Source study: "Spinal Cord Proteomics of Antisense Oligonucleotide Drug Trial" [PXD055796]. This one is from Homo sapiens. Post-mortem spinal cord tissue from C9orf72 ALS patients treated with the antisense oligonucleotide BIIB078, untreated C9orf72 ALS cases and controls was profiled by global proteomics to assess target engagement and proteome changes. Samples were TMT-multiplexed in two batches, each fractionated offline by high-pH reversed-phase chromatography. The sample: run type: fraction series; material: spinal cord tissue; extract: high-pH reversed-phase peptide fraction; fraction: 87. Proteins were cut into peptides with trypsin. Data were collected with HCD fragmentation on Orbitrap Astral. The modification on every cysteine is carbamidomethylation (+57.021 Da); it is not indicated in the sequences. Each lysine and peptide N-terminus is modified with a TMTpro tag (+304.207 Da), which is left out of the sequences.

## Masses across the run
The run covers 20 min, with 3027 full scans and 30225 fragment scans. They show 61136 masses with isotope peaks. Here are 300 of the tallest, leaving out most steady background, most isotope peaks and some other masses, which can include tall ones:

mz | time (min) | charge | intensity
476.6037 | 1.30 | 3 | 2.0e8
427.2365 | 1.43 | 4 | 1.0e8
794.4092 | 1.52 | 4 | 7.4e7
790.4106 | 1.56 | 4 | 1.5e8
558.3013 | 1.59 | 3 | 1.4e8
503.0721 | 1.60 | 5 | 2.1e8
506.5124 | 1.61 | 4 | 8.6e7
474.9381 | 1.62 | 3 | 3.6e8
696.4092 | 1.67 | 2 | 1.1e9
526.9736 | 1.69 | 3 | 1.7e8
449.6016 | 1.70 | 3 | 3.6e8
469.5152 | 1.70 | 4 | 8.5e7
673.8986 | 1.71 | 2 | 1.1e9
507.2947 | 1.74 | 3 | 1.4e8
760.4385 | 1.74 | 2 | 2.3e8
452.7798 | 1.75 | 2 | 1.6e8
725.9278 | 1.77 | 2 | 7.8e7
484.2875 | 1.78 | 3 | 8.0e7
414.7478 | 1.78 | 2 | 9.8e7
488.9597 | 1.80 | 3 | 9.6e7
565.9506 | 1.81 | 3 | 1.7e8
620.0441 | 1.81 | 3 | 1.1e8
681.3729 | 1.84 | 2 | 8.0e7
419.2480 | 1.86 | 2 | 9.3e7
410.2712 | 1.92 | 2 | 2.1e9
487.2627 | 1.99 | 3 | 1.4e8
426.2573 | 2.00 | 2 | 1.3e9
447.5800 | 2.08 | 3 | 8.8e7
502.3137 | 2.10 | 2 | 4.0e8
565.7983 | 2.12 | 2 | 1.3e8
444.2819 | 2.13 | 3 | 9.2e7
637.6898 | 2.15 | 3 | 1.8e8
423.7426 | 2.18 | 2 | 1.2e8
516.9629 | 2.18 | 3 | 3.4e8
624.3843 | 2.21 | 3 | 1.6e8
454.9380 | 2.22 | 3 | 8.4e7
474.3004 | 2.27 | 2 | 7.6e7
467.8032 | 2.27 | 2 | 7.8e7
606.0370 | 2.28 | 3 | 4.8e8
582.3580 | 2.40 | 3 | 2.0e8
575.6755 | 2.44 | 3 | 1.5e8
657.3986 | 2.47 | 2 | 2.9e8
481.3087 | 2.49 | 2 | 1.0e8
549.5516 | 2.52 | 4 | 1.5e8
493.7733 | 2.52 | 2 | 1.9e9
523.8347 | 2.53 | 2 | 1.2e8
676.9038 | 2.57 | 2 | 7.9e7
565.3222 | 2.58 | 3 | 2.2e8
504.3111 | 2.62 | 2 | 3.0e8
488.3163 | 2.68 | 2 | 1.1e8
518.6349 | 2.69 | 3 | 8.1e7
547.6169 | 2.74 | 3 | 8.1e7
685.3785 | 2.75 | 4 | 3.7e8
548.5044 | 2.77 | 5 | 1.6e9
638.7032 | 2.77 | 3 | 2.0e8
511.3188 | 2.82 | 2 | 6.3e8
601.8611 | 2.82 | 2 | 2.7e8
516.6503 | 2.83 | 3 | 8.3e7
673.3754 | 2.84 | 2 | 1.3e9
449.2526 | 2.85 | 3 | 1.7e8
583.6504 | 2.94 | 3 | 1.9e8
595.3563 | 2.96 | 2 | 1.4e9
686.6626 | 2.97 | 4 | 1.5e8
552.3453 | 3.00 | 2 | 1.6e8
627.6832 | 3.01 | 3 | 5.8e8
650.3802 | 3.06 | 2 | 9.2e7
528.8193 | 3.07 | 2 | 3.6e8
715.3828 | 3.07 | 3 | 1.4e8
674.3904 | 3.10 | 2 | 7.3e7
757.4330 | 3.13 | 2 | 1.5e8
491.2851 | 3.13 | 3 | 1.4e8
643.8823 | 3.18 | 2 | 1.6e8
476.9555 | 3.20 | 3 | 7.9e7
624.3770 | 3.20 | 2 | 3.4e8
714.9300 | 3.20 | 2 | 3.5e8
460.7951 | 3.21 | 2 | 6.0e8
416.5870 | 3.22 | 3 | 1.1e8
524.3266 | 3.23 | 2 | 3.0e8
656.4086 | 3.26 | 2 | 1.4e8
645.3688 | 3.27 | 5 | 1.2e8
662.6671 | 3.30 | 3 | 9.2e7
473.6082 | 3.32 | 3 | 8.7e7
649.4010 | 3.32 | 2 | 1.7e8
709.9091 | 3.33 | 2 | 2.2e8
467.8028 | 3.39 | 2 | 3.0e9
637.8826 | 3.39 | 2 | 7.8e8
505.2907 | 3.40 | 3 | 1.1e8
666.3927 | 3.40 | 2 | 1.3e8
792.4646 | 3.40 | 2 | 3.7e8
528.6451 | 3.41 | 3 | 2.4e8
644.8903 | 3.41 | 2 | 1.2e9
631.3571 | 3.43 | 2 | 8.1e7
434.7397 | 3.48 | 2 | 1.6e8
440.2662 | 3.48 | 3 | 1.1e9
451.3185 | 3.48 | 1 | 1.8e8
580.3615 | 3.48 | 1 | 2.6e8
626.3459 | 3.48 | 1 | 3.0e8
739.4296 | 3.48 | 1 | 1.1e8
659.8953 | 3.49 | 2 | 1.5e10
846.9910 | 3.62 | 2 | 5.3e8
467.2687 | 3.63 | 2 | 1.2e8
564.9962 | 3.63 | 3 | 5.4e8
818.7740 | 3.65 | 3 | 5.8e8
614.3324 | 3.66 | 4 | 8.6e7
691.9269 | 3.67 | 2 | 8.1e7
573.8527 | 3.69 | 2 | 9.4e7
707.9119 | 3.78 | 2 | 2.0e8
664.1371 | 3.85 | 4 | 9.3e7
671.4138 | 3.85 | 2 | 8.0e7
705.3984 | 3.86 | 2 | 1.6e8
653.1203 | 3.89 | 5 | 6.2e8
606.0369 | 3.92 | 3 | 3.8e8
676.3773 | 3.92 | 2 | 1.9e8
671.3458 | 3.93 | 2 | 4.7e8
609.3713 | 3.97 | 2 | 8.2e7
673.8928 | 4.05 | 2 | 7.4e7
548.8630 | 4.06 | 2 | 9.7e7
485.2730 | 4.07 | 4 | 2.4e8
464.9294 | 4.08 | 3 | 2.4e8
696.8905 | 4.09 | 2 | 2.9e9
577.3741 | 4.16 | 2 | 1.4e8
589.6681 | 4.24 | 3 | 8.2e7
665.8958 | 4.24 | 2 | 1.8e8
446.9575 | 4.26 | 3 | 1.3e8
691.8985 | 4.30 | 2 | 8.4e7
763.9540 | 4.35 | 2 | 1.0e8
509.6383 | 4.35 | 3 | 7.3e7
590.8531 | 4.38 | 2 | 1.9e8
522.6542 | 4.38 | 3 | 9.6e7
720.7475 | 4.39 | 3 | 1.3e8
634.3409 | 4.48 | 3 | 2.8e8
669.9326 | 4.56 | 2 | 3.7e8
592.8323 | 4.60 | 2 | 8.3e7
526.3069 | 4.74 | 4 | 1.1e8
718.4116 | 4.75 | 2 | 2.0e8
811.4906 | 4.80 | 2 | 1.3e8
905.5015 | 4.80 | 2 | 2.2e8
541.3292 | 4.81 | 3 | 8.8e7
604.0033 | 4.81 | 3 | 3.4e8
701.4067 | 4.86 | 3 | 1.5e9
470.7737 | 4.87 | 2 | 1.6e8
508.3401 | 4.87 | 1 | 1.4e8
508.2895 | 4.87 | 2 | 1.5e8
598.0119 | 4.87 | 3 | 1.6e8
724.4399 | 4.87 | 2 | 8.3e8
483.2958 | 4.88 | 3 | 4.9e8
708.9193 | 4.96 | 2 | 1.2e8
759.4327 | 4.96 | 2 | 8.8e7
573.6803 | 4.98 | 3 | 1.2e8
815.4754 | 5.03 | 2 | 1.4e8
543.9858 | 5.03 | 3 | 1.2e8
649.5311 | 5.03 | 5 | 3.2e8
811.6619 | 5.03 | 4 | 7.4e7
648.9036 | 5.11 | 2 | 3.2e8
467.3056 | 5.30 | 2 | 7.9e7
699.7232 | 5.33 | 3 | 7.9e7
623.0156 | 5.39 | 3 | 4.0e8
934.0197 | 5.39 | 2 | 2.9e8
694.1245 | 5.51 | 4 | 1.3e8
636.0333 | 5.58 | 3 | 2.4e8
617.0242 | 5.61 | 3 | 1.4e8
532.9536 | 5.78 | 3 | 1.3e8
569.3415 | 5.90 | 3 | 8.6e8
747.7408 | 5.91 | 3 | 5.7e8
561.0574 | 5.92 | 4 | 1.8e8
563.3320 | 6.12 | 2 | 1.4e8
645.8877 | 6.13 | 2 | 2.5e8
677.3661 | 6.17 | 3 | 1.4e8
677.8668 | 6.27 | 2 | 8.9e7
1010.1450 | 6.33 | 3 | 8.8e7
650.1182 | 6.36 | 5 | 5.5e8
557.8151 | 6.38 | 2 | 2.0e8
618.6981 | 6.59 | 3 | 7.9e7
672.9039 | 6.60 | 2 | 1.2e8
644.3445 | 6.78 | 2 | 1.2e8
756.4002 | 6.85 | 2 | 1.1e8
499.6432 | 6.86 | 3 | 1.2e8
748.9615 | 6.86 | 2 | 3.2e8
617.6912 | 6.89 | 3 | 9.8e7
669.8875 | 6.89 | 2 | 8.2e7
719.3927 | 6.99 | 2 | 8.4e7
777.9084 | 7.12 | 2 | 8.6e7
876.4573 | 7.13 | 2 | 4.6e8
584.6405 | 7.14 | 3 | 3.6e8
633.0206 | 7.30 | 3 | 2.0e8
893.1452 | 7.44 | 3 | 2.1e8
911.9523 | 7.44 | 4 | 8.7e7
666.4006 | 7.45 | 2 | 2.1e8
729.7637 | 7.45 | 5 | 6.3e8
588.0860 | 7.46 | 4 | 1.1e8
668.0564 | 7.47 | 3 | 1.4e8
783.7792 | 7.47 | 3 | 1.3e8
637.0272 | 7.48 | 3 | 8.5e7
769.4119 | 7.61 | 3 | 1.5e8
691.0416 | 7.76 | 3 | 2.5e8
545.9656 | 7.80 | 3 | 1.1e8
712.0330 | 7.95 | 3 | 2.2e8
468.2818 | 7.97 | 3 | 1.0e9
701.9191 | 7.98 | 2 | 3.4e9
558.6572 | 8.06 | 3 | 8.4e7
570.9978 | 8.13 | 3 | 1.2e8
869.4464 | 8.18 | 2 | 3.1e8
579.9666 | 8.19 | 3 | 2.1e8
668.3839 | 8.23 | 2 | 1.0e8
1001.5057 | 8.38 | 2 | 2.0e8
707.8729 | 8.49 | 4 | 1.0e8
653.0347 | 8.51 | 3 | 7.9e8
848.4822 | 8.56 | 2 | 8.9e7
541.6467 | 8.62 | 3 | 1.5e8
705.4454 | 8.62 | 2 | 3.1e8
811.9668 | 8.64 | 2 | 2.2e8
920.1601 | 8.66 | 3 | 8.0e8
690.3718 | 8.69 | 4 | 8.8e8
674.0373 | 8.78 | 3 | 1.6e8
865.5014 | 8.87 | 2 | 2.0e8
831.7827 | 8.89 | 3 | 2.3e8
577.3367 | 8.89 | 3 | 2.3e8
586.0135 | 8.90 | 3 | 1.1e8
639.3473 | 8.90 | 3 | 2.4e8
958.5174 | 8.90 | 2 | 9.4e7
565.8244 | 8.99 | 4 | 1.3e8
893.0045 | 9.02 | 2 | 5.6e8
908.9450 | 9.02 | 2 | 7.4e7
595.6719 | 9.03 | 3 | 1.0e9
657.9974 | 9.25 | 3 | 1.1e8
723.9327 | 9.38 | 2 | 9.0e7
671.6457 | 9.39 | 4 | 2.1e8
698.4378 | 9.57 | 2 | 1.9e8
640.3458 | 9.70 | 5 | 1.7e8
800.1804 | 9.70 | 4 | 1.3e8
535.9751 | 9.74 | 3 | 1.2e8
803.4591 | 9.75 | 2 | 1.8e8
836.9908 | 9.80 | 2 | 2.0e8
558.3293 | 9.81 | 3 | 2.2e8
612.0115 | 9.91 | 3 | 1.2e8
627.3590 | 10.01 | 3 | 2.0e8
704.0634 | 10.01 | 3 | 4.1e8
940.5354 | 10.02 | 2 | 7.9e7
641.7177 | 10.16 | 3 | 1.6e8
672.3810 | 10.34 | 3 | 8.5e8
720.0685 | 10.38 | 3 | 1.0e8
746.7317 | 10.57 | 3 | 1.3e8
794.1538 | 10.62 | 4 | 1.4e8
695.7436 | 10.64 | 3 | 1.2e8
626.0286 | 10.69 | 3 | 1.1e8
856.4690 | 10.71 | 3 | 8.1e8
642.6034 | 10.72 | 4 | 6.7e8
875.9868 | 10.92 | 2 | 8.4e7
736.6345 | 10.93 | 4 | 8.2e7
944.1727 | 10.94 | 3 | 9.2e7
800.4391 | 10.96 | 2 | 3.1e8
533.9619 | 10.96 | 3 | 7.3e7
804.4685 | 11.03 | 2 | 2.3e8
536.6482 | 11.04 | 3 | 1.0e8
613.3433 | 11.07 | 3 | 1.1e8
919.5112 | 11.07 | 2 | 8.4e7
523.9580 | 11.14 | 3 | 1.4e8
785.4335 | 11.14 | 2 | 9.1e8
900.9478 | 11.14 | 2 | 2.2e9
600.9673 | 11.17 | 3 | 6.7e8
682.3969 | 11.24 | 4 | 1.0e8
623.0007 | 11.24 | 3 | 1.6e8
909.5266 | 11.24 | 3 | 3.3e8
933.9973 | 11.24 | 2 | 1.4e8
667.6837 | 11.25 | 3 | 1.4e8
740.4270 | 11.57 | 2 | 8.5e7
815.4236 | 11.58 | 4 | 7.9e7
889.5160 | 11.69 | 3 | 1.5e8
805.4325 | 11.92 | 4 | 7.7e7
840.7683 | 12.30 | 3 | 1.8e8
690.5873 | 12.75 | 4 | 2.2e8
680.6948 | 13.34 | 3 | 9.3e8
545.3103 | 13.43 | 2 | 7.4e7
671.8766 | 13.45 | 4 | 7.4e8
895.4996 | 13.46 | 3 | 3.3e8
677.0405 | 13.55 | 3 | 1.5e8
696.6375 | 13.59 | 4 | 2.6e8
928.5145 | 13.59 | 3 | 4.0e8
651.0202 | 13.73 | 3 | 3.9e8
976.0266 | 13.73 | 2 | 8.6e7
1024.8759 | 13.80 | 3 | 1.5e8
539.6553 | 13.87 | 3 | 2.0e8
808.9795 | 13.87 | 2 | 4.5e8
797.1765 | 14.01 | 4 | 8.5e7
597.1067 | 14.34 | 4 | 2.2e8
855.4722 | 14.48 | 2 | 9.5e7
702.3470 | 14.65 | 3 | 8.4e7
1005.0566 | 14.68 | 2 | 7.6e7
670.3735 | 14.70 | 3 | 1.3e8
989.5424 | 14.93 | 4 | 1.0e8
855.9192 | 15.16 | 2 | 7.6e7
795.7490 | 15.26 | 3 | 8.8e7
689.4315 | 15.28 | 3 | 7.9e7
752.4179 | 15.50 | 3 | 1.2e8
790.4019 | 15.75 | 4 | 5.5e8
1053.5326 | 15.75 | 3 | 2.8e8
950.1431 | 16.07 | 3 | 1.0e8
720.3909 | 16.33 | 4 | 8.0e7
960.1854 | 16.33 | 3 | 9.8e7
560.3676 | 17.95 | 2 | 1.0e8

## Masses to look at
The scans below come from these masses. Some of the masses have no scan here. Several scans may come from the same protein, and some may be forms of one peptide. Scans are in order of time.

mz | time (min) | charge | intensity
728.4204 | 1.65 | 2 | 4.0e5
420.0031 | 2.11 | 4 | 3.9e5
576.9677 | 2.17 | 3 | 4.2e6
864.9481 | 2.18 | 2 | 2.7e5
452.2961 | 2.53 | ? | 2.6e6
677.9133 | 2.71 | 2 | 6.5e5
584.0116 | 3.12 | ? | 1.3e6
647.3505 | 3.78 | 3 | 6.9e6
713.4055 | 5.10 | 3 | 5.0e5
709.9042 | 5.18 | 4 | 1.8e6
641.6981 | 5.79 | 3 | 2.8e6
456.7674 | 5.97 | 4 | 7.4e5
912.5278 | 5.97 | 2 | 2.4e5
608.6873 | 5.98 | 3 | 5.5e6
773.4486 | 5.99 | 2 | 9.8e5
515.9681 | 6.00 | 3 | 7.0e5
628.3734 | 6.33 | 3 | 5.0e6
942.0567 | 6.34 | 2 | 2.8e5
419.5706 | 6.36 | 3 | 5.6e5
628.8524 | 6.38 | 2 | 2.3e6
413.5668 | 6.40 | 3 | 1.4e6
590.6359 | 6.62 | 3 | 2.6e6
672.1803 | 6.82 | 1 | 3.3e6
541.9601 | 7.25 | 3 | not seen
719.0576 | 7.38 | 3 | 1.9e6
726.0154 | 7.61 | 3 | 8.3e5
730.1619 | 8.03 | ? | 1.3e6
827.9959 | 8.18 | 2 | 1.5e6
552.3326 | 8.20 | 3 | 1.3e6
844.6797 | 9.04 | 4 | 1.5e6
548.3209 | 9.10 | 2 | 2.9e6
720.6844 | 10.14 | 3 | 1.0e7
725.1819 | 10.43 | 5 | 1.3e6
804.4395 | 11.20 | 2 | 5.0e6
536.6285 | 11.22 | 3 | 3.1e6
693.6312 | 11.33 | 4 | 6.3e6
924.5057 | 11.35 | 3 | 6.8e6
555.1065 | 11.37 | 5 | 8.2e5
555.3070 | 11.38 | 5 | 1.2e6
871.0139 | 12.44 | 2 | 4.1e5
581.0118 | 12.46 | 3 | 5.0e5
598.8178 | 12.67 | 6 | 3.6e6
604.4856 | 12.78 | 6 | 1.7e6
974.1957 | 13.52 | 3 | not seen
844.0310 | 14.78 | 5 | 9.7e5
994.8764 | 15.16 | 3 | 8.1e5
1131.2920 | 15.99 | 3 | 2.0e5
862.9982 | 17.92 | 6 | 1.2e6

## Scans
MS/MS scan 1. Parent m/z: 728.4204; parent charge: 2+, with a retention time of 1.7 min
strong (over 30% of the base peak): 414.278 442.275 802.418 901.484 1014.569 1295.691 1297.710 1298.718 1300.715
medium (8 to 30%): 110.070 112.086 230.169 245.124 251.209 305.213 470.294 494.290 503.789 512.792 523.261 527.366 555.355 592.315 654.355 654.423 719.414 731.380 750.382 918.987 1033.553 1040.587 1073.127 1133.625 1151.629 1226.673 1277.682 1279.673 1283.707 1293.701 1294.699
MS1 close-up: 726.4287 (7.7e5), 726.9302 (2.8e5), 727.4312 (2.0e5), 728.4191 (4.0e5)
Assignments: 110.070 immonium H | 112.086 immonium R-NH3 | 245.124 y2-NH3 | 305.213 cleaved tag | 414.278 a1 | 442.275 b1 | 503.789 b9-H2O++ | 512.792 b9++ | 527.366 a2 | 555.355 b2 | 654.423 b3 | 719.414 p-H2O++ | 731.380 y9 | 802.418 y10 | 901.484 y11 | 1014.569 y12
Matches:
#1 HLVAGGGAGAVSR | 0.90

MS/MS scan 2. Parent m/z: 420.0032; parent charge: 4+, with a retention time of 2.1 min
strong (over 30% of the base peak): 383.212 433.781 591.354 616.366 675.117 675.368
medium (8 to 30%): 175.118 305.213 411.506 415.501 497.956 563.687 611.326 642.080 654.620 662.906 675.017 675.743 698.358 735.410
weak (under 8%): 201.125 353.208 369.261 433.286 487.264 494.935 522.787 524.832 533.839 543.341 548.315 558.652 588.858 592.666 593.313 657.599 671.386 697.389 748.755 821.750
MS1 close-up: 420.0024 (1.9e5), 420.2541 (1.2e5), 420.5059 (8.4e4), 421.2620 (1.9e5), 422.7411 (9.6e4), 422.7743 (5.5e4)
Assignments: 175.118 y1 | 305.213 cleaved tag | 369.261 b1++ | 383.212 y3 | 415.501 p-H2O++++ | 433.781 b2++ | 524.832 b4-H2O++ | 533.839 b4++ | 591.354 b5++ | 593.313 y5-H2O | 611.326 y5 | 698.358 y6
Matches:
#1 KELSDIAHR | 0.99

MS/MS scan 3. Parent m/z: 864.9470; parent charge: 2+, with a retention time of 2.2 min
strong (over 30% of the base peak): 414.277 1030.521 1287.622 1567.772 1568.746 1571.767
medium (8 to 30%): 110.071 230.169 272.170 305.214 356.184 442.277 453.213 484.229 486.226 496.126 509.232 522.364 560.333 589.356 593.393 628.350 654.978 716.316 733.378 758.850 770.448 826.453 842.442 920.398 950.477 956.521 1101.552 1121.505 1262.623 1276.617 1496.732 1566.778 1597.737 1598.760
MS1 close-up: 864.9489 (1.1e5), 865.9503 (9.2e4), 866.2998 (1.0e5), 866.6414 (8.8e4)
Assignments: 110.071 immonium H | 272.170 y2 | 305.214 cleaved tag | 414.277 a1 | 442.277 b1 | 628.350 b2 | 1030.521 y9 | 1101.552 y10 | 1287.622 y11
Matches:
#1 HWAAAQSQCLPR | 0.90

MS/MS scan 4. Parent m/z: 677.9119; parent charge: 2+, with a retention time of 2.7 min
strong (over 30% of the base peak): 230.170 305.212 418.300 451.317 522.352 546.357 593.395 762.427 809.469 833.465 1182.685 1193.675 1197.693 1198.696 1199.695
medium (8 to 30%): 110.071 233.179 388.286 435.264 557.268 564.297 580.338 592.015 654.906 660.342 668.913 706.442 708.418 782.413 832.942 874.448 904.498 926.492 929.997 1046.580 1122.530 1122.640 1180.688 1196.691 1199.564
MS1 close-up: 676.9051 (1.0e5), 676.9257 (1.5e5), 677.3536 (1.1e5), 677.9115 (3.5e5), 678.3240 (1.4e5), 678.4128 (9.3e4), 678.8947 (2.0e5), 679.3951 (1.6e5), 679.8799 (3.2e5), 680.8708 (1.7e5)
Assignments: 305.212 cleaved tag | 418.300 b1 | 451.317 y1 | 522.352 y2 | 546.357 b2 | 593.395 y3 | 668.913 p-H2O++ | 708.418 y4 | 762.427 b4 | 809.469 y5 | 833.465 b5 | 904.498 b6
Matches:
#1 LQTDAAK | 0.99

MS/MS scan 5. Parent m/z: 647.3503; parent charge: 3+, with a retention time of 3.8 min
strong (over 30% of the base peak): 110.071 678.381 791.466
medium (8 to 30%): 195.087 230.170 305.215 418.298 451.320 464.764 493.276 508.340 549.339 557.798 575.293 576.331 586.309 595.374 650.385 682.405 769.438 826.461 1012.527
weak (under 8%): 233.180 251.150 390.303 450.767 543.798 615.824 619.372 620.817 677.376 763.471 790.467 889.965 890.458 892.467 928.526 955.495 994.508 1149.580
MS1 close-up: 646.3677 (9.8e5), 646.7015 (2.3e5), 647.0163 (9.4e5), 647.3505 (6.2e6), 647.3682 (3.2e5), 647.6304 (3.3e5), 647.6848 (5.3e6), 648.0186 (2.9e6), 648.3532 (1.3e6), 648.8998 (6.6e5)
Assignments: 110.071 immonium H | 195.087 internal-HG | 251.150 internal-LH | 305.215 cleaved tag | 390.303 a1 | 418.298 b1 | 451.320 y1 | 464.764 b5++ | 493.276 b6++ | 508.340 y2 | 549.339 b2 | 557.798 b7++ | 575.293 y9++ | 586.309 b8++ | 595.374 y3 | 620.817 b9-H2O++ | 650.385 a3 | 678.381 b3 | 682.405 y4 | 763.471 a4 | 769.438 y5 | 791.466 b4 | 826.461 y6 | 928.526 b5 | 955.495 y7 | 994.508 y8-H2O | 1012.527 y8 | 1149.580 y9
Matches:
#1 LMELHGEGSSSGK | 0.99

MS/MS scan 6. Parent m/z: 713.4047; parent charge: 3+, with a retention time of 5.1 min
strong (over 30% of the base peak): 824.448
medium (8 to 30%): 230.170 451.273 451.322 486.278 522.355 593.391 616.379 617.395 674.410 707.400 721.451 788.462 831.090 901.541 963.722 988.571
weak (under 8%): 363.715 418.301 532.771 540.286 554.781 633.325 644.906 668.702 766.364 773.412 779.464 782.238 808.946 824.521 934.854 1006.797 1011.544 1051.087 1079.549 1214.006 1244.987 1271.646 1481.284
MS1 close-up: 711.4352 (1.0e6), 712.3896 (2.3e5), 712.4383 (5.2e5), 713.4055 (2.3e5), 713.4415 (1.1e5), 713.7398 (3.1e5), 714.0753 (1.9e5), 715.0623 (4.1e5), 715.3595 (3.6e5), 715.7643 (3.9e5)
Assignments: 418.301 b1 | 451.322 y1 | 522.355 y2 | 593.391 y3 | 617.395 b3 | 674.410 b4 | 707.400 p-H2O+++ | 721.451 y4 | 788.462 b5 | 901.541 b6 | 988.571 b7
Matches:
#1 IAQGNLSNTDVQAAK | 0.99

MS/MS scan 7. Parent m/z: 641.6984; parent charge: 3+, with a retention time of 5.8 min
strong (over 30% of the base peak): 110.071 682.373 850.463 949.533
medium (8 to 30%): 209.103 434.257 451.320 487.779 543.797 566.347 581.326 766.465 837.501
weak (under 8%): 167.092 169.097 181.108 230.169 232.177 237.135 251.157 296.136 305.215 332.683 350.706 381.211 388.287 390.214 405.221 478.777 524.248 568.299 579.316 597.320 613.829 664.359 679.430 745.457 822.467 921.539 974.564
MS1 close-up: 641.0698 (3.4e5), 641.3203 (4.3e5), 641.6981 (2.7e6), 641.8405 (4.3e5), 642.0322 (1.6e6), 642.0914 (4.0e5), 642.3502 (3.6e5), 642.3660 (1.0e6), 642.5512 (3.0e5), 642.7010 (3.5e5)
Assignments: 110.071 immonium H | 169.097 internal-PA | 181.108 internal-HA-CO | 209.103 internal-HA | 237.135 internal-VH | 296.136 internal-HAS | 305.215 cleaved tag | 405.221 internal-PAVH | 434.257 b1 | 451.320 y1 | 478.777 y6-H2O++ | 487.779 y6++ | 543.797 b7++ | 566.347 y2 | 579.316 b8++ | 581.326 b2 | 613.829 b9-H2O++ | 664.359 b3-H2O | 679.430 y3 | 682.373 b3 | 766.465 y4 | 822.467 a5 | 837.501 y5 | 850.463 b5 | 921.539 a6 | 949.533 b6 | 974.564 y6
Matches:
#1 EFTPAVHASLDK | 0.99

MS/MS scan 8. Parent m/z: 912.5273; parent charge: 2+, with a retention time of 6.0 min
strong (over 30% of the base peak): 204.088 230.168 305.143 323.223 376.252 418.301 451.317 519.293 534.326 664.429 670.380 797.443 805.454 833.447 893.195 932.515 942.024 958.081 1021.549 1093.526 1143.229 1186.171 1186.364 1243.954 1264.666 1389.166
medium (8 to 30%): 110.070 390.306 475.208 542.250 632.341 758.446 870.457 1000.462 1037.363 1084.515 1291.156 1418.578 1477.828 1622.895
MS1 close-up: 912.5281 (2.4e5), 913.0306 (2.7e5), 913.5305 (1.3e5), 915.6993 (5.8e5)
Assignments: 110.070 immonium H | 390.306 a1 | 418.301 b1 | 451.317 y1 | 664.429 y3 | 670.380 b3 | 805.454 a4 | 833.447 b4 | 932.515 b5
Matches:
#1 IDHYVVEVNK | 0.99

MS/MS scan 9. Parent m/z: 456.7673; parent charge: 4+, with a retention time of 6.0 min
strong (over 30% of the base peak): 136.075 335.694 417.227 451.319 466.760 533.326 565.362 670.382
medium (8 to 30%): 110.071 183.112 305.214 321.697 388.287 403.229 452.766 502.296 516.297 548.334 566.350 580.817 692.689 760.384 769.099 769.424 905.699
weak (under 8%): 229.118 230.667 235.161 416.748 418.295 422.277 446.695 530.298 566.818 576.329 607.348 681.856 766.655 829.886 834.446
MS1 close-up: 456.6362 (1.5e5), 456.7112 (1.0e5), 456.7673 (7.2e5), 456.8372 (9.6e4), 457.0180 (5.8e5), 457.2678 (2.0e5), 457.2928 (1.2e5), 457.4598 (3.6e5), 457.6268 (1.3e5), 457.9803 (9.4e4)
The same neutral mass as scan 8, in a different charge state and at about the same time. The peaks in common include that scan's b1, b3 and y1.
Assignments: 110.071 immonium H | 136.075 immonium Y | 229.118 internal-VE | 305.214 cleaved tag | 335.694 b3++ | 417.227 b4++ | 418.295 b1 | 451.319 y1 | 466.760 b5++ | 516.297 b6++ | 533.326 b2 | 548.334 y2-NH3 | 565.362 y2 | 580.817 b7++ | 670.382 b3
Matches:
#1 IDHYVVEVNK | 0.99

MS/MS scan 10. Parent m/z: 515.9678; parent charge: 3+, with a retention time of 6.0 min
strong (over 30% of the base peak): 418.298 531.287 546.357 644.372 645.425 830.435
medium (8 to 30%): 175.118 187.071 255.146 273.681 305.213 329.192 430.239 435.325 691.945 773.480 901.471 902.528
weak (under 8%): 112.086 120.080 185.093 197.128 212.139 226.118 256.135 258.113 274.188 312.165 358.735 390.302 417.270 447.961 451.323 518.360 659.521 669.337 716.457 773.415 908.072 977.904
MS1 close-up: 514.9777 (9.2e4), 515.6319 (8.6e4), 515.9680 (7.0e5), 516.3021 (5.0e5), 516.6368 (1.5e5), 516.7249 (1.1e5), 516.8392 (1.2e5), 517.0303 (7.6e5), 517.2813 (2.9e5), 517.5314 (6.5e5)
Assignments: 112.086 immonium R-NH3 | 175.118 y1 | 187.071 internal-GE | 255.146 y2-NH3 | 305.213 cleaved tag | 312.165 y3-NH3 | 329.192 y3 | 390.302 a1 | 418.298 b1 | 430.239 y4 | 518.360 a2 | 531.287 y5 | 546.357 b2 | 644.372 y6 | 645.425 b3 | 716.457 b4 | 773.415 y7 | 773.480 b5 | 830.435 y8 | 901.471 y9 | 902.528 b6
Matches:
#1 LQVAGEITTGPR | 0.99

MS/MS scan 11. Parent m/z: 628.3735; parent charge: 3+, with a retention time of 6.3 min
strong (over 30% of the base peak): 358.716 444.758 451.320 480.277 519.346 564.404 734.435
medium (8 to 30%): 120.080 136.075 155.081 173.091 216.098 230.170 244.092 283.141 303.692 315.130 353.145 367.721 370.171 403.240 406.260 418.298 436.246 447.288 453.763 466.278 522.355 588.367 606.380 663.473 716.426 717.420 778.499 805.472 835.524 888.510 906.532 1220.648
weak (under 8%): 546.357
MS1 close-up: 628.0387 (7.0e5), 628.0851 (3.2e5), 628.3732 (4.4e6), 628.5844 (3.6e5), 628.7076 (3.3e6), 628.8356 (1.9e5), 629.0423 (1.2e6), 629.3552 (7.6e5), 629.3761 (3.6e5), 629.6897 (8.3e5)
Assignments: 155.081 internal-AT-H2O | 173.091 internal-AT | 216.098 internal-SQ | 244.092 internal-AGD | 315.130 internal-AAGD | 406.260 b1 | 451.320 y1 | 519.346 b2 | 564.404 y2 | 588.367 b3-H2O | 606.380 b3 | 663.473 y3 | 716.426 b4-H2O | 717.420 b4-NH3 | 734.435 b4 | 778.499 y4 | 805.472 b5 | 835.524 y5 | 888.510 b6-H2O | 906.532 b6 | 1220.648 b10
Matches:
#1 TISQATAAGDVIK | 0.99

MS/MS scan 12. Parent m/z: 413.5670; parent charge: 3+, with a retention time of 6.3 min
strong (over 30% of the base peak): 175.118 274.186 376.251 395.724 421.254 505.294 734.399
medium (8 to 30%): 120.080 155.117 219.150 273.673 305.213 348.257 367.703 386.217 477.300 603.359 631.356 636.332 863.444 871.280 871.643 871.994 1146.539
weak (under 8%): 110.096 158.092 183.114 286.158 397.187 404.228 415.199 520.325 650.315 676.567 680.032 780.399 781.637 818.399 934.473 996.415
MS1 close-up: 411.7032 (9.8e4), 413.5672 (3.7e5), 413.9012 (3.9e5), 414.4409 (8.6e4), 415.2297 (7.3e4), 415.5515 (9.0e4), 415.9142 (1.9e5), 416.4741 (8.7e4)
Assignments: 120.080 immonium F | 155.117 internal-T[Dehydrated]V-CO | 158.092 y1-NH3 | 175.118 y1 | 183.114 internal-T[Dehydrated]V | 274.186 y2 | 305.213 cleaved tag | 348.257 a1 | 367.703 y6++ | 376.251 b1 | 404.228 y3-NH3 | 421.254 y3 | 477.300 a2 | 505.294 b2 | 520.325 y4 | 603.359 y5 | 636.332 b3 | 734.399 y6 | 863.444 y7
Matches:
#1 AEMT[Dehydrated]VFVR | 0.90

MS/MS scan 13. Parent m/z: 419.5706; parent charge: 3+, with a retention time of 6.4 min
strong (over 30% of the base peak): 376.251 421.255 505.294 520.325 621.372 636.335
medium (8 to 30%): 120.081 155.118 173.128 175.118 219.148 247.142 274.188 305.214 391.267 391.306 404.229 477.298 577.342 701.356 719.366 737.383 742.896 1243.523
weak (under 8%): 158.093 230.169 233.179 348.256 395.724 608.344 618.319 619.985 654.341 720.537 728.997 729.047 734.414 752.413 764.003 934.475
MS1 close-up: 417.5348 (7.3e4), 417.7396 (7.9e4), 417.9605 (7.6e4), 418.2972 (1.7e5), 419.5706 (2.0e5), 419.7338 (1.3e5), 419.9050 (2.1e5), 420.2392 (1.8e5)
Against scan 12, this peptide measures about 18.01 Da heavier. The peaks in common include that scan's b1, b2, b3, y1, y2, y3 and y4. Moved by the same mass: scan 12's y5 to 621.372, y6 to 752.413.
Assignments: 120.081 immonium F | 158.093 y1-NH3 | 175.118 y1 | 219.148 internal-VF-CO | 247.142 internal-VF | 274.188 y2 | 305.214 cleaved tag | 348.256 a1 | 376.251 b1 | 404.229 y3-NH3 | 421.255 y3 | 477.298 a2 | 505.294 b2 | 520.325 y4 | 608.344 a3 | 618.319 b3-H2O | 621.372 y5 | 636.335 b3 | 719.366 b4-H2O | 737.383 b4 | 752.413 y6
Matches:
#1 AEMTVFVR | 0.99

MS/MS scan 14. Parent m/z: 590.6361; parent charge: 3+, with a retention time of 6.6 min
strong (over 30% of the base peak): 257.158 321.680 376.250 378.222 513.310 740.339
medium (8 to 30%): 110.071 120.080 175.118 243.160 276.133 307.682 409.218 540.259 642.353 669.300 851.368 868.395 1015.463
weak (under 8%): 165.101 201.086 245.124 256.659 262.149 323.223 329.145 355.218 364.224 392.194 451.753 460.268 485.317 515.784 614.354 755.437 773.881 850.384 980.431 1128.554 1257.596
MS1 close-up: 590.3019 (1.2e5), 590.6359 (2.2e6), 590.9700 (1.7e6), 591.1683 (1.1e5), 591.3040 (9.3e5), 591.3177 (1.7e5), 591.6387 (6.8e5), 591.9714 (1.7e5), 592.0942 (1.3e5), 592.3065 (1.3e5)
Assignments: 110.071 immonium H | 120.080 immonium F | 175.118 y1 | 201.086 internal-AE | 245.124 y2-NH3 | 257.158 b2++ | 262.149 y2 | 276.133 internal-FQ | 321.680 b3++ | 329.145 internal-QAE | 376.250 b1 | 378.222 b4++ | 392.194 y3-NH3 | 409.218 y3 | 451.753 b5++ | 485.317 a2 | 513.310 b2 | 515.784 b6++ | 540.259 y4 | 614.354 a3 | 642.353 b3 | 669.300 y5 | 740.339 y6 | 755.437 b4 | 850.384 y7-H2O | 851.368 y7-NH3 | 868.395 y7 | 1015.463 y8 | 1128.554 y9 | 1257.596 y10
Matches:
#1 AHELFQAEMFSR | 0.99

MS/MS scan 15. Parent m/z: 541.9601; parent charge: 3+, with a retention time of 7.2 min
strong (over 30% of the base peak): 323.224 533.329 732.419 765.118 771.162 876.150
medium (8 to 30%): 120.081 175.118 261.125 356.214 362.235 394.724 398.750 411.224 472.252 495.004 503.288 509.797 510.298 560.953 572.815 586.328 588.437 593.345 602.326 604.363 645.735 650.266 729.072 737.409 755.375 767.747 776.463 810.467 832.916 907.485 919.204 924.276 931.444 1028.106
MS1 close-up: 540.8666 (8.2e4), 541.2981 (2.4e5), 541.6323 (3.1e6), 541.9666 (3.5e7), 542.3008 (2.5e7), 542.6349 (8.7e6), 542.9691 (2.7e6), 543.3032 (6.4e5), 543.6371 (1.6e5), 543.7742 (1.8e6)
Assignments: 175.118 y1 | 503.288 y4 | 533.329 b2 | 586.328 y5-CH4SO | 604.363 b3 | 732.419 b4
Matches:
#1 IDAQEIM[Oxidation]QSLR | 0.98

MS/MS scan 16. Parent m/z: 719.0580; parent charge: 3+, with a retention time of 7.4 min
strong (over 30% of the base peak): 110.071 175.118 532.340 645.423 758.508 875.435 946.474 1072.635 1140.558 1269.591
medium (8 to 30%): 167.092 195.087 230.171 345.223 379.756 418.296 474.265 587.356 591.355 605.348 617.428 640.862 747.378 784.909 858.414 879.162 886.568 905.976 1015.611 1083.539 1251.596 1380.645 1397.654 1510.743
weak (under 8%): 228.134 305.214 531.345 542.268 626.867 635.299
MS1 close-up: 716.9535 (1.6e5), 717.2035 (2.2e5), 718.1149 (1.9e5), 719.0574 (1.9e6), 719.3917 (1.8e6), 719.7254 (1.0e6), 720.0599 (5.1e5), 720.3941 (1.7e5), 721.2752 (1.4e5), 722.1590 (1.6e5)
Assignments: 110.071 immonium H | 167.092 internal-GH-CO | 175.118 y1 | 195.087 internal-GH | 228.134 internal-NI | 305.214 cleaved tag | 345.223 y3 | 418.296 b1 | 474.265 y4 | 532.340 b2 | 542.268 y9++ | 587.356 y5 | 605.348 b8++ | 617.428 a3 | 635.299 y11++ | 640.862 b9++ | 645.423 b3 | 747.378 y6 | 758.508 b4 | 784.909 b11++ | 858.414 y7-NH3 | 875.435 y7 | 886.568 b5 | 905.976 b13++ | 946.474 y8 | 1015.611 b6 | 1072.635 b7 | 1083.539 y9 | 1140.558 y10 | 1251.596 y11-H2O | 1269.591 y11 | 1380.645 y12-NH3 | 1397.654 y12 | 1510.743 y13
Matches:
#1 LNILQEGHAQCLEAVR | 0.99

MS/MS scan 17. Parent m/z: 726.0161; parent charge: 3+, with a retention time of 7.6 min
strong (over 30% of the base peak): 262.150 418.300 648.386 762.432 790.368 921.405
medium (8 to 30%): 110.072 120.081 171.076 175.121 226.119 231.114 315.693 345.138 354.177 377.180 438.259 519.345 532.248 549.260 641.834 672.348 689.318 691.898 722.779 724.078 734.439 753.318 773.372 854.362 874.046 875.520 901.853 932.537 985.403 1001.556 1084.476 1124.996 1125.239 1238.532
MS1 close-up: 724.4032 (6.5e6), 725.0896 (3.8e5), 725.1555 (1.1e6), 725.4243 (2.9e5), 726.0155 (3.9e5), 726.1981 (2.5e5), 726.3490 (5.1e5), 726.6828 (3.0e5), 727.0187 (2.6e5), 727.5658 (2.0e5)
Assignments: 175.121 y1 | 231.114 internal-VM | 262.150 y2 | 345.138 internal-TEN | 377.180 y3 | 418.300 b1 | 519.345 b2 | 549.260 y5 | 648.386 b3 | 689.318 y7-CH4SO | 734.439 a4 | 753.318 y7 | 762.432 b4 | 790.368 y8-CH4SO | 854.362 y8 | 875.520 b5 | 921.405 y9-CH4SO | 932.537 b6 | 985.403 y9 | 1084.476 y10
Matches:
#1 ITENIGCVMTGM[Oxidation]TADSR | 0.99

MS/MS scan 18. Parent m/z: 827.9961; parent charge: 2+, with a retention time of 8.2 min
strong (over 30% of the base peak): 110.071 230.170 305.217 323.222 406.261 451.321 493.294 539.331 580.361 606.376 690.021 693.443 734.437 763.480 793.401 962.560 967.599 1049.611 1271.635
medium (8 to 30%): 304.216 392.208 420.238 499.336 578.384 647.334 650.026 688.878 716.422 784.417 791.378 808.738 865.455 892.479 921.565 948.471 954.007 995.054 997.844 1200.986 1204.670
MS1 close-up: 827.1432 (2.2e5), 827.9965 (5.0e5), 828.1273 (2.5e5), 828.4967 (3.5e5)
Assignments: 406.261 b1 | 451.321 y1 | 493.294 b2 | 578.384 a3 | 580.361 y2 | 606.376 b3 | 693.443 y3 | 716.422 b4-H2O | 734.437 b4 | 921.565 y5 | 1049.611 y6 | 1204.670 b8
Matches:
#1 TSIQIDLEK | 0.99

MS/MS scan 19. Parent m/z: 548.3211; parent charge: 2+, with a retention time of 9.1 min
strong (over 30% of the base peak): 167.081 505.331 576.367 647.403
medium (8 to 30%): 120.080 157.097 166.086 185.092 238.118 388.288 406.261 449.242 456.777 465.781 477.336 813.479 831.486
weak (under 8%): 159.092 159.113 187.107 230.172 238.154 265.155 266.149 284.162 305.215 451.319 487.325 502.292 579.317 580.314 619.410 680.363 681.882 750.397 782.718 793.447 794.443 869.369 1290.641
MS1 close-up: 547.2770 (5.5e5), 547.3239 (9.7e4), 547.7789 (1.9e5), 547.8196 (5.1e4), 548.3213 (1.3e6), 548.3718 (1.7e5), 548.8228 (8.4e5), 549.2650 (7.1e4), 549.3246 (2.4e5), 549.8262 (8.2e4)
Assignments: 120.080 immonium F | 157.097 internal-PS-CO | 159.113 internal-SV-CO | 166.086 y1 | 167.081 internal-PS-H2O | 185.092 internal-PS | 187.107 internal-SV | 265.155 y2 | 266.149 internal-PSV-H2O | 284.162 internal-PSV | 305.215 cleaved tag | 406.261 b1 | 449.242 y4 | 477.336 a2 | 487.325 b2-H2O | 505.331 b2 | 576.367 b3 | 619.410 a4 | 647.403 b4 | 813.479 b6-H2O | 831.486 b6
Matches:
#1 TVAAPSVF | 0.99

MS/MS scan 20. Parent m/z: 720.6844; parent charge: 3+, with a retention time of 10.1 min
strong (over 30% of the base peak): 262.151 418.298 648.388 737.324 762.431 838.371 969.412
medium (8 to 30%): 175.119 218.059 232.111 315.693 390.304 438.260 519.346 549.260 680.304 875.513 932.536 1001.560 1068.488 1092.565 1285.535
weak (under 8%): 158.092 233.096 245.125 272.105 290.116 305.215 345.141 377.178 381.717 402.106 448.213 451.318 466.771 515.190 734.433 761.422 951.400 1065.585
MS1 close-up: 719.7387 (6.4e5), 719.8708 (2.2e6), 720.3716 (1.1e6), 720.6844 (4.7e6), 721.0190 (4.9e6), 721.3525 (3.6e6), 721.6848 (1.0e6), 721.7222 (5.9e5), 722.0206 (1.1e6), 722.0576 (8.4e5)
Compared with scan 17, the neutral mass is about 16.00 Da lighter. Recurring here: scan 17's b3, b4, b5, b6, y1, y2, y3 and y5. Moved by the same mass: that scan's y7 to 737.324, y8 to 838.371, y9 to 969.412, y10 to 1068.488.
Assignments: 158.092 y1-NH3 | 175.119 y1 | 218.059 internal-GC | 233.096 internal-MT | 245.125 y2-NH3 | 262.151 y2 | 272.105 internal-MTG-H2O | 290.116 internal-MTG | 305.215 cleaved tag | 345.141 internal-TEN | 377.178 y3 | 390.304 a1 | 418.298 b1 | 448.213 y4 | 519.346 b2 | 549.260 y5 | 648.388 b3 | 680.304 y6 | 734.433 a4 | 737.324 y7 | 762.431 b4 | 838.371 y8 | 875.513 b5 | 932.536 b6 | 951.400 y9-H2O | 969.412 y9 | 1068.488 y10 | 1092.565 b7 | 1285.535 y12
Matches:
#1 ITENIGCVMTGMTADSR | 0.99

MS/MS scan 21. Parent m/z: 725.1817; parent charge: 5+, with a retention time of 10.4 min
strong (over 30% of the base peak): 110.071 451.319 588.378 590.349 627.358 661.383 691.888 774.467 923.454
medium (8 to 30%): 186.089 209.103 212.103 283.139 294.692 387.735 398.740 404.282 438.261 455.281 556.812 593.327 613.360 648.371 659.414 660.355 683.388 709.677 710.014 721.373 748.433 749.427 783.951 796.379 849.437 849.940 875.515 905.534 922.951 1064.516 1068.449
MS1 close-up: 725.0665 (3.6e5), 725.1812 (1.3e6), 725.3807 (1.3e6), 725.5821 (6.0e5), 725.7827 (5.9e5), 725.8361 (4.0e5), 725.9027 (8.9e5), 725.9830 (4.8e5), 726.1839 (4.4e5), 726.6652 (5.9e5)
Assignments: 110.071 immonium H | 186.089 internal-NA | 209.103 internal-AH | 212.103 internal-PN | 283.139 internal-PNA | 294.692 y2++ | 398.740 y4++ | 404.282 b1 | 451.319 y1 | 455.281 y5++ | 588.378 y2 | 590.349 b3 | 593.327 y14+++ | 648.371 y9++ | 659.414 y3 | 661.383 b4 | 691.888 y10++ | 748.433 y11++ | 774.467 b5 | 783.951 y12++ | 849.437 b14++ | 849.940 b14++ isotope | 875.515 b6 | 922.951 b15++ | 923.454 b15++ isotope
Matches:
#1 VADALTN[Deamidated]AVAHVDDM[Oxidation]PNALSALSDLHAHK | 0.80

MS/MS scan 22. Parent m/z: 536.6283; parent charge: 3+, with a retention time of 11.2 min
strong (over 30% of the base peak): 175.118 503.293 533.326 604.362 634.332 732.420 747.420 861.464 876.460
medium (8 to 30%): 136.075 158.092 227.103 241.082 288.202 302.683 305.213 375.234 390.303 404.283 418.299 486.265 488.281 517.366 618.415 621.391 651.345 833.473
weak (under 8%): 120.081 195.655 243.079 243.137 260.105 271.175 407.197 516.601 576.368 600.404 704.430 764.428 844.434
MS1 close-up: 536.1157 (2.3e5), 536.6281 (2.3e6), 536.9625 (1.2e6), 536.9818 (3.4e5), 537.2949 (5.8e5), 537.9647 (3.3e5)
Against scan 15, this peptide measures about 16.00 Da lighter. Shared peaks include scan 15's b2, b3, b4, y1 and y4.
Assignments: 158.092 y1-NH3 | 175.118 y1 | 260.105 internal-MQ | 271.175 y2-NH3 | 288.202 y2 | 305.213 cleaved tag | 375.234 y3 | 390.303 a1 | 418.299 b1 | 486.265 y4-NH3 | 503.293 y4 | 533.326 b2 | 576.368 a3 | 604.362 b3 | 634.332 y5 | 704.430 a4 | 732.420 b4 | 747.420 y6 | 833.473 a5 | 844.434 b5-NH3 | 861.464 b5 | 876.460 y7
Matches:
#1 IDAQEIMQSLR | 0.99
Likely interfering peptide: VLTPELYAELR, 3+, precursor 536.65. Ions: 488.281 y4 | 517.366 b2 | 618.415 b3 | 651.345 y5 | 764.428 y6

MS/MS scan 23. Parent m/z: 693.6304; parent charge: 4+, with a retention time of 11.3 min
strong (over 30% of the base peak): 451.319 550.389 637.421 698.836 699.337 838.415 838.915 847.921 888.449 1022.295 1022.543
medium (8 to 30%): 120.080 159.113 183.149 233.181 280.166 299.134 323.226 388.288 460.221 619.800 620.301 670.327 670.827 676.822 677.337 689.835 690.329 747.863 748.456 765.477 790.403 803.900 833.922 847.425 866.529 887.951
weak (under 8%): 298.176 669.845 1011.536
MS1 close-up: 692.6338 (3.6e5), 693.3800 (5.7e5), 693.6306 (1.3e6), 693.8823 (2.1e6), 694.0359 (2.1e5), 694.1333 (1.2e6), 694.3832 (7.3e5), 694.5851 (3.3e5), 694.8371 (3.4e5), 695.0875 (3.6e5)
Assignments: 120.080 immonium F | 280.166 internal-PLS-H2O | 298.176 internal-PLS | 451.319 y1 | 550.389 y2 | 619.800 b7++ | 620.301 b7++ isotope | 637.421 y3 | 670.327 b8++ | 670.827 b8++ isotope | 689.835 b9-H2O++ | 690.329 b9-NH3++ | 698.836 b9++ | 699.337 b9++ isotope | 748.456 y4-NH3 | 765.477 y4 | 803.900 b11++ | 838.415 b12-H2O++ | 838.915 b12-NH3++ | 847.425 b12++ | 847.921 b12++ isotope | 866.529 y5 | 887.951 b13-H2O++ | 888.449 b13-NH3++
Matches:
#1 REEEEFNTGPLSVLTQSVK | 0.99

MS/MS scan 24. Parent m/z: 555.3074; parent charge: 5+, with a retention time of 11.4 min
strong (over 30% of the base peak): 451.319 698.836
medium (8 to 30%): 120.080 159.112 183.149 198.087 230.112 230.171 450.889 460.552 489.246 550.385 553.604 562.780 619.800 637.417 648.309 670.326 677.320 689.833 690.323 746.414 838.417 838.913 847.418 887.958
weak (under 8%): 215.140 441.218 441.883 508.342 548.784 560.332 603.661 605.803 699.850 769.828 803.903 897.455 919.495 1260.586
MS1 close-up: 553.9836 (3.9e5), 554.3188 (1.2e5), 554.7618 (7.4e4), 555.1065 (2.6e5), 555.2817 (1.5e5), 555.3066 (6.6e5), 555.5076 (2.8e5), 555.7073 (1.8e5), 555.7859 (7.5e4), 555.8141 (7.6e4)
Assignments: 120.080 immonium F | 215.140 internal-LT | 230.112 internal-TQ | 451.319 y1 | 489.246 b5++ | 550.385 y2 | 562.780 b6++ | 619.800 b7++ | 637.417 y3 | 670.326 b8++ | 689.833 b9-H2O++ | 690.323 b9-NH3++ | 698.836 b9++ | 803.903 b11++ | 838.417 b12-H2O++ | 838.913 b12-NH3++ | 847.418 b12++
Matches:
#1 REEEEFNTGPLSVLTQSVK with an M+1 precursor | 0.99

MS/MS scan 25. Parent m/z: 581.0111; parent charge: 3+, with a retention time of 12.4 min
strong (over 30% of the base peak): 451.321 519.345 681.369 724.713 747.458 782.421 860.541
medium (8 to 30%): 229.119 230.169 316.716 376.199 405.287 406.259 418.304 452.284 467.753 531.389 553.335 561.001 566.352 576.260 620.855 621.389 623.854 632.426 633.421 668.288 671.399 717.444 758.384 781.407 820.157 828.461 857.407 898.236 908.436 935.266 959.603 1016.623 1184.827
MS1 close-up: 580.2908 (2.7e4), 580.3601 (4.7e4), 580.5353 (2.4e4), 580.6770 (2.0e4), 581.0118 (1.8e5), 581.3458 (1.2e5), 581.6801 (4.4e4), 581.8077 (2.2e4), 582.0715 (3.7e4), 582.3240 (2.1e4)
Assignments: 229.119 internal-ID | 406.259 b1 | 451.321 y1 | 519.345 b2 | 566.352 y2 | 632.426 b3 | 681.369 y3 | 747.458 b4 | 782.421 y4 | 860.541 b5 | 959.603 b6
Matches:
#1 TLIDLVTDDK | 0.99

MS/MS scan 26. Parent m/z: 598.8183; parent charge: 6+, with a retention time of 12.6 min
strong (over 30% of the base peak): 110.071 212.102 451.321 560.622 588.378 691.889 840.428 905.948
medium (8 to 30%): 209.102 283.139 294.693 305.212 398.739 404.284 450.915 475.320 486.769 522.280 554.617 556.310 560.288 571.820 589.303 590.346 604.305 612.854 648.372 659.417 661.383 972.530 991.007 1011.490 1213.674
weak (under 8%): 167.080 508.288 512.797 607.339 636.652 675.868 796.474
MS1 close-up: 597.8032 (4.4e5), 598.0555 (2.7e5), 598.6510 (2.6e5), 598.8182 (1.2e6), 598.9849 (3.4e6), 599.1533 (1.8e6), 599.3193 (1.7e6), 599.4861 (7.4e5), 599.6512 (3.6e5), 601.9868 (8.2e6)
Assignments: 110.071 immonium H | 209.102 internal-AH | 212.102 internal-PN | 283.139 internal-PNA | 294.693 y2++ | 305.212 cleaved tag | 398.739 y4++ | 404.284 b1 | 451.321 y1 | 475.320 b2 | 512.797 y6++ | 556.310 y7++ | 588.378 y2 | 590.346 b3 | 612.854 y8++ | 648.372 y9++ | 659.417 y3 | 661.383 b4 | 675.868 b11++ | 691.889 y10++ | 796.474 y4 | 840.428 b14++ | 905.948 b15++ | 972.530 b7 | 1011.490 b17++ | 1213.674 b10
Matches:
#1 VADALTN[Ammonia-loss]AVAHVDDMPNALSALSDLHAHK | 0.70

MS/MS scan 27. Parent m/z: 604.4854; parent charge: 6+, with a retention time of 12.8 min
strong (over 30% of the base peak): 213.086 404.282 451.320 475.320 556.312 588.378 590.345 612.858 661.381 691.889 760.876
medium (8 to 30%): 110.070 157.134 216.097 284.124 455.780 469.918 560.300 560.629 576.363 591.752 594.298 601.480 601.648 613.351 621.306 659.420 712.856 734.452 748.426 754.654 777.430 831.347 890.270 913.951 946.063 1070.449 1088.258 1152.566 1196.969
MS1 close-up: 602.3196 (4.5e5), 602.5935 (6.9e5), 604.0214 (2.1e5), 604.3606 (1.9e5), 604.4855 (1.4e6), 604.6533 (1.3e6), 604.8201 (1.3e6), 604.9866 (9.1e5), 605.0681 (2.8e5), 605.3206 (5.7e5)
Assignments: 110.070 immonium H | 404.282 b1 | 451.320 y1 | 475.320 b2 | 556.312 y7++ | 588.378 y2 | 590.345 b3 | 601.480 p-H2O^6 | 601.648 p-NH3^6 | 612.858 y8++ | 659.420 y3 | 661.381 b4 | 691.889 y10++ | 748.426 y11++ | 913.951 b15-H2O++
Matches:
#1 VADALTN[Deamidated]AVAHVDDM[Oxidation]PNALSALSDLHAHK | 0.50
#2 VADALTNAVAHVDDM[Oxidation]PN[Deamidated]ALSALSDLHAHK | 0.25
#3 VADALTNAVAHVDDMP[Oxidation]N[Deamidated]ALSALSDLHAHK | 0.05

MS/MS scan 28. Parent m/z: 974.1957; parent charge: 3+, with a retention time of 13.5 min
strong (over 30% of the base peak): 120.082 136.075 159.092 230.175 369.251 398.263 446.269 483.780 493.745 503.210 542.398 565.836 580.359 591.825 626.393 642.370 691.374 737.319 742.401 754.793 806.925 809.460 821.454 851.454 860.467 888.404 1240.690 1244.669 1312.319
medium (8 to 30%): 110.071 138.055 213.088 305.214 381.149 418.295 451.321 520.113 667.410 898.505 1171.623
Assignments: 110.071 immonium H | 136.075 immonium Y | 305.214 cleaved tag | 418.295 b1 | 446.269 b6-H2O++ | 451.321 y1 | 580.359 y2 | 591.825 b8++ | 626.393 b3 | 691.374 y9++ | 851.454 b13++ | 860.467 y13-H2O++
Matches:
#1 LAHPVSLCGALDYLEPDLAEK with an M+1 precursor | 0.40

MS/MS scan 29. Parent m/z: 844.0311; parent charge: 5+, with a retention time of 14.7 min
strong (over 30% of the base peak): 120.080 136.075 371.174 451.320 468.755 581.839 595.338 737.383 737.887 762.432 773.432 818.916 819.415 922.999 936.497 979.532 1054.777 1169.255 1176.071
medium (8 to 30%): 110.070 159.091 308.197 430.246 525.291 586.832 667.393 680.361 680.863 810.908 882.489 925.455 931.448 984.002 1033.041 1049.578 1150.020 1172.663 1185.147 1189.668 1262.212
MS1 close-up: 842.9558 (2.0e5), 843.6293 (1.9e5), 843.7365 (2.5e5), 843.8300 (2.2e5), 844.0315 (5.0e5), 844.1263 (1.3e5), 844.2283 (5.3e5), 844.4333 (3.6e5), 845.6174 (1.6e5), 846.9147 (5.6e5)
Assignments: 110.070 immonium H | 120.080 immonium F | 136.075 immonium Y | 308.197 internal-PPI | 371.174 internal-PCL | 451.320 y1 | 586.832 y8-NH3++ | 595.338 y8++ | 667.393 y3 | 680.361 b9++ | 680.863 b9++ isotope | 737.383 b10++ | 737.887 b10++ isotope | 818.916 b11++ | 819.415 b11++ isotope | 882.489 y5 | 1189.668 y8
Matches:
#1 YLHLLDGNENYPCLVDADGDVISFPPITNSEK with an M+2 precursor | 0.60

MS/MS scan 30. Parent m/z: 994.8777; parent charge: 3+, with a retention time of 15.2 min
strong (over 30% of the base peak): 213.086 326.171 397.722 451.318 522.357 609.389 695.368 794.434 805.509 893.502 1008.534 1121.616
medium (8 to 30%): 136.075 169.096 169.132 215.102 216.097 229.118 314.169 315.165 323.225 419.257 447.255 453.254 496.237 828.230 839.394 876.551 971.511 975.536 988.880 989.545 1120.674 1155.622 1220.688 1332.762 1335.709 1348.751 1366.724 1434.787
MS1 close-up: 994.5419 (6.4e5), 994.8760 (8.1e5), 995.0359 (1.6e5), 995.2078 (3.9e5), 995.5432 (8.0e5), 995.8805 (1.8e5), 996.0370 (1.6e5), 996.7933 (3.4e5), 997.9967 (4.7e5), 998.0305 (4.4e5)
Assignments: 169.096 internal-AP | 213.086 internal-PD | 215.102 internal-VD | 216.097 internal-NT | 229.118 internal-EV | 314.169 internal-VVD | 315.165 internal-VNT | 326.171 internal-PDL | 419.257 b1 | 451.318 y1 | 522.357 y2 | 609.389 y3 | 695.368 b3 | 794.434 b4 | 805.509 y5 | 876.551 y6 | 893.502 b5 | 988.880 p-NH3+++ | 1008.534 b6 | 1120.674 y8 | 1121.616 b7 | 1220.688 b8 | 1332.762 y10 | 1335.709 b9 | 1434.787 b10
Matches:
#1 NFEVVDLVDVNTPDLMAPVSAK with an M+1 precursor | 0.99

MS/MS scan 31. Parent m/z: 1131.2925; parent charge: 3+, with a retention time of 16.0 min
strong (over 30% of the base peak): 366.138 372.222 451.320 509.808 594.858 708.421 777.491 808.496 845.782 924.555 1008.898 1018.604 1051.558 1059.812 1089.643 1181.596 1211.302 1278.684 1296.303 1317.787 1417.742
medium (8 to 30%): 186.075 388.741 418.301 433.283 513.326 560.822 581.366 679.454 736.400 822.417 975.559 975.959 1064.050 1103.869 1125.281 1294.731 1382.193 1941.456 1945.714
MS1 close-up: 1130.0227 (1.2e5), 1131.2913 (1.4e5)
Assignments: 418.301 b1 | 451.320 y1 | 1018.604 b7 | 1051.558 y6 | 1089.643 b8 | 1125.281 p-NH3+++ | 1278.684 y8
Matches:
#1 LLTGSLEAVQVQVDNLQNLQDDLEK with an M+1 precursor | 0.90

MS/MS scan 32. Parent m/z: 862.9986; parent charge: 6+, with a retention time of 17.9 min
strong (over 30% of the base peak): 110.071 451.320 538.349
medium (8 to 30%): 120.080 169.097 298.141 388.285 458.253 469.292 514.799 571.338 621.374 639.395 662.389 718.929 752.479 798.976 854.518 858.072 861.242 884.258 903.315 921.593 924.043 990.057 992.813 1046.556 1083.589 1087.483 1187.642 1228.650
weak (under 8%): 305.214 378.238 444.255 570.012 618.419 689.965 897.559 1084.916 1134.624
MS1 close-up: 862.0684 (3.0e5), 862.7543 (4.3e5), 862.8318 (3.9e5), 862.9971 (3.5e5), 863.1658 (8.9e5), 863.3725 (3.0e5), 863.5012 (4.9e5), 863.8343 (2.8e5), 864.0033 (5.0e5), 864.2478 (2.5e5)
Assignments: 110.071 immonium H | 120.080 immonium F | 169.097 internal-PA | 298.141 internal-PAE | 305.214 cleaved tag | 378.238 b4++ | 451.320 y1 | 458.253 b5++ | 514.799 b6++ | 538.349 y2 | 571.338 b7++ | 639.395 y3 | 662.389 b9-H2O++ | 718.929 b10-H2O++ | 752.479 y4 | 798.976 b12++ | 924.043 b14++
Matches:
#1 LLSHCLLVTLAAHLPAEFTPAVHASLDKFLASVSTVLTSK with an M+2 precursor | 0.90

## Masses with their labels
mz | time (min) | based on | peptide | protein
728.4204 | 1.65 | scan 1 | HLVAGGGAGAVSR | SLC25A25
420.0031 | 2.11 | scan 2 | KELSDIAHR | ALDOA
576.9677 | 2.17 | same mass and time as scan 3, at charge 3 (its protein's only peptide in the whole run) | HWAAAQSQCLPR | H6PD (rests on one peptide)
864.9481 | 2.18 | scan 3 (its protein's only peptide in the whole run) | HWAAAQSQCLPR | H6PD (rests on one peptide)
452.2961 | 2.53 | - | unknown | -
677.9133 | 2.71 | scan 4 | LQTDAAK | SYNE1
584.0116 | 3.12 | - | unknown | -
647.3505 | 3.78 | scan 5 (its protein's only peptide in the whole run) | LMELHGEGSSSGK | RPS3A (rests on one peptide)
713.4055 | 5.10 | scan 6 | IAQGNLSNTDVQAAK | UQCRC2
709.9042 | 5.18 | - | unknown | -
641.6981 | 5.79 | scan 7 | EFTPAVHASLDK | HBA1 (or a close relative)
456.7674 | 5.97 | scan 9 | IDHYVVEVNK | RBSN
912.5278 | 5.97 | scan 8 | IDHYVVEVNK | RBSN
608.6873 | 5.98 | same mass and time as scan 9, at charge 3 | IDHYVVEVNK | RBSN
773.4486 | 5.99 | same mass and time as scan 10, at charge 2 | LQVAGEITTGPR | SLC25A12 (or a close relative)
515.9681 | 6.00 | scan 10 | LQVAGEITTGPR | SLC25A12 (or a close relative)
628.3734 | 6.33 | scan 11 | TISQATAAGDVIK | UQCRC2
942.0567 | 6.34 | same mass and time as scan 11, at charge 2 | TISQATAAGDVIK | UQCRC2
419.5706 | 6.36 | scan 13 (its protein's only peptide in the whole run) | AEMTVFVR | HEBP2 (rests on one peptide)
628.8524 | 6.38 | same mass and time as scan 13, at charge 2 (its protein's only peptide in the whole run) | AEMTVFVR | HEBP2 (rests on one peptide)
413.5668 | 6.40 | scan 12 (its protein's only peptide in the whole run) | AEMT[Dehydrated]VFVR | HEBP2 (rests on one peptide)
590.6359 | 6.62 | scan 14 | AHELFQAEMFSR | SYNE1
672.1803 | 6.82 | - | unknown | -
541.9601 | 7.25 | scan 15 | IDAQEIM[Oxidation]QSLR | SLC25A25
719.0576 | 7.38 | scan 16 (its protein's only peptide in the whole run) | LNILQEGHAQCLEAVR | ANKRD54 (rests on one peptide)
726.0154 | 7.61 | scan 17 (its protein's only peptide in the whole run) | ITENIGCVMTGM[Oxidation]TADSR | PSMA6 (rests on one peptide)
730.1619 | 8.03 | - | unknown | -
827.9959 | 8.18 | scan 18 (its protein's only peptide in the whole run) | TSIQIDLEK | IKBKB (rests on one peptide)
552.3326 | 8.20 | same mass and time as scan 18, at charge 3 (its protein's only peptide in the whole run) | TSIQIDLEK | IKBKB (rests on one peptide)
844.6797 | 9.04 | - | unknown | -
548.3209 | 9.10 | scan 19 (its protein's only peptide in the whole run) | TVAAPSVF | IGKC (or a close relative) (rests on one peptide)
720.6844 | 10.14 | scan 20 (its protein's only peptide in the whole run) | ITENIGCVMTGMTADSR | PSMA6 (rests on one peptide)
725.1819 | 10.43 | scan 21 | VADALTN[Deamidated]AVAHVDDM[Oxidation]PNALSALSDLHAHK (uncertain) | HBA1 (or a close relative), if the peptide is right
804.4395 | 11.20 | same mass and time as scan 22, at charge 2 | IDAQEIMQSLR | SLC25A25
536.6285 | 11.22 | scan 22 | IDAQEIMQSLR | SLC25A25
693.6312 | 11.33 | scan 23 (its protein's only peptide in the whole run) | REEEEFNTGPLSVLTQSVK | SNRPD2 (rests on one peptide)
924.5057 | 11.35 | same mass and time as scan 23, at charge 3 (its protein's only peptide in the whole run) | REEEEFNTGPLSVLTQSVK | SNRPD2 (rests on one peptide)
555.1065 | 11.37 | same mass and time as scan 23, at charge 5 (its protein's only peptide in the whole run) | REEEEFNTGPLSVLTQSVK | SNRPD2 (rests on one peptide)
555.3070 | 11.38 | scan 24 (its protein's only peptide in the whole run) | REEEEFNTGPLSVLTQSVK with an M+1 precursor | SNRPD2 (rests on one peptide)
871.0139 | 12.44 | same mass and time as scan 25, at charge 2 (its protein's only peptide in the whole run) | TLIDLVTDDK | ZEB2 (rests on one peptide)
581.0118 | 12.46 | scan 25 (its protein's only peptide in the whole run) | TLIDLVTDDK | ZEB2 (rests on one peptide)
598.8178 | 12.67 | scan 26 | VADALTN[Ammonia-loss]AVAHVDDMPNALSALSDLHAHK (uncertain) | HBA1 (or a close relative), if the peptide is right
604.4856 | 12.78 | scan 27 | VADALTN[Deamidated]AVAHVDDM[Oxidation]PNALSALSDLHAHK (only a guess) | HBA1 (or a close relative), if the peptide is right
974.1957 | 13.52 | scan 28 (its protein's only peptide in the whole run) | LAHPVSLCGALDYLEPDLAEK with an M+1 precursor (only a guess) | TACC2, if the peptide is right (rests on one peptide)
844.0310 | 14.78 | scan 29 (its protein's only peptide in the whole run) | YLHLLDGNENYPCLVDADGDVISFPPITNSEK with an M+2 precursor (uncertain) | LRRC47, if the peptide is right (rests on one peptide)
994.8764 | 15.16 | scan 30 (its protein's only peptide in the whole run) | NFEVVDLVDVNTPDLMAPVSAK with an M+1 precursor | TXNIP (rests on one peptide)
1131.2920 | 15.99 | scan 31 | LLTGSLEAVQVQVDNLQNLQDDLEK with an M+1 precursor | SYNE1
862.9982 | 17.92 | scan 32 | LLSHCLLVTLAAHLPAEFTPAVHASLDKFLASVSTVLTSK with an M+2 precursor | HBA1 (or a close relative)

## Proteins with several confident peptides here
- Scans 1, 15 and 22: 2 peptides of Mitochondrial adenyl nucleotide antiporter SLC25A25 (SLC25A25, Q6KCM7). These scans cover residues 98-108 and 189-201 of its 469 residues.
- Scans 4, 14 and 31: 3 peptides of Nesprin-1 (SYNE1, Q8NF91). These scans cover residues 5907-5913, 7158-7182 and 7496-7507 of its 8797 residues.
- Scans 6 and 11: 2 peptides of Cytochrome b-c1 complex subunit 2, mitochondrial (UQCRC2, P22695). These scans cover residues 340-352 and 361-375 of its 453 residues.
- Scans 7 and 32: 2 peptides of Hemoglobin subunit alpha (HBA1, P69905). These scans cover residues 101-140 of its 142 residues. Scans 21, 26 and 27 may belong here too.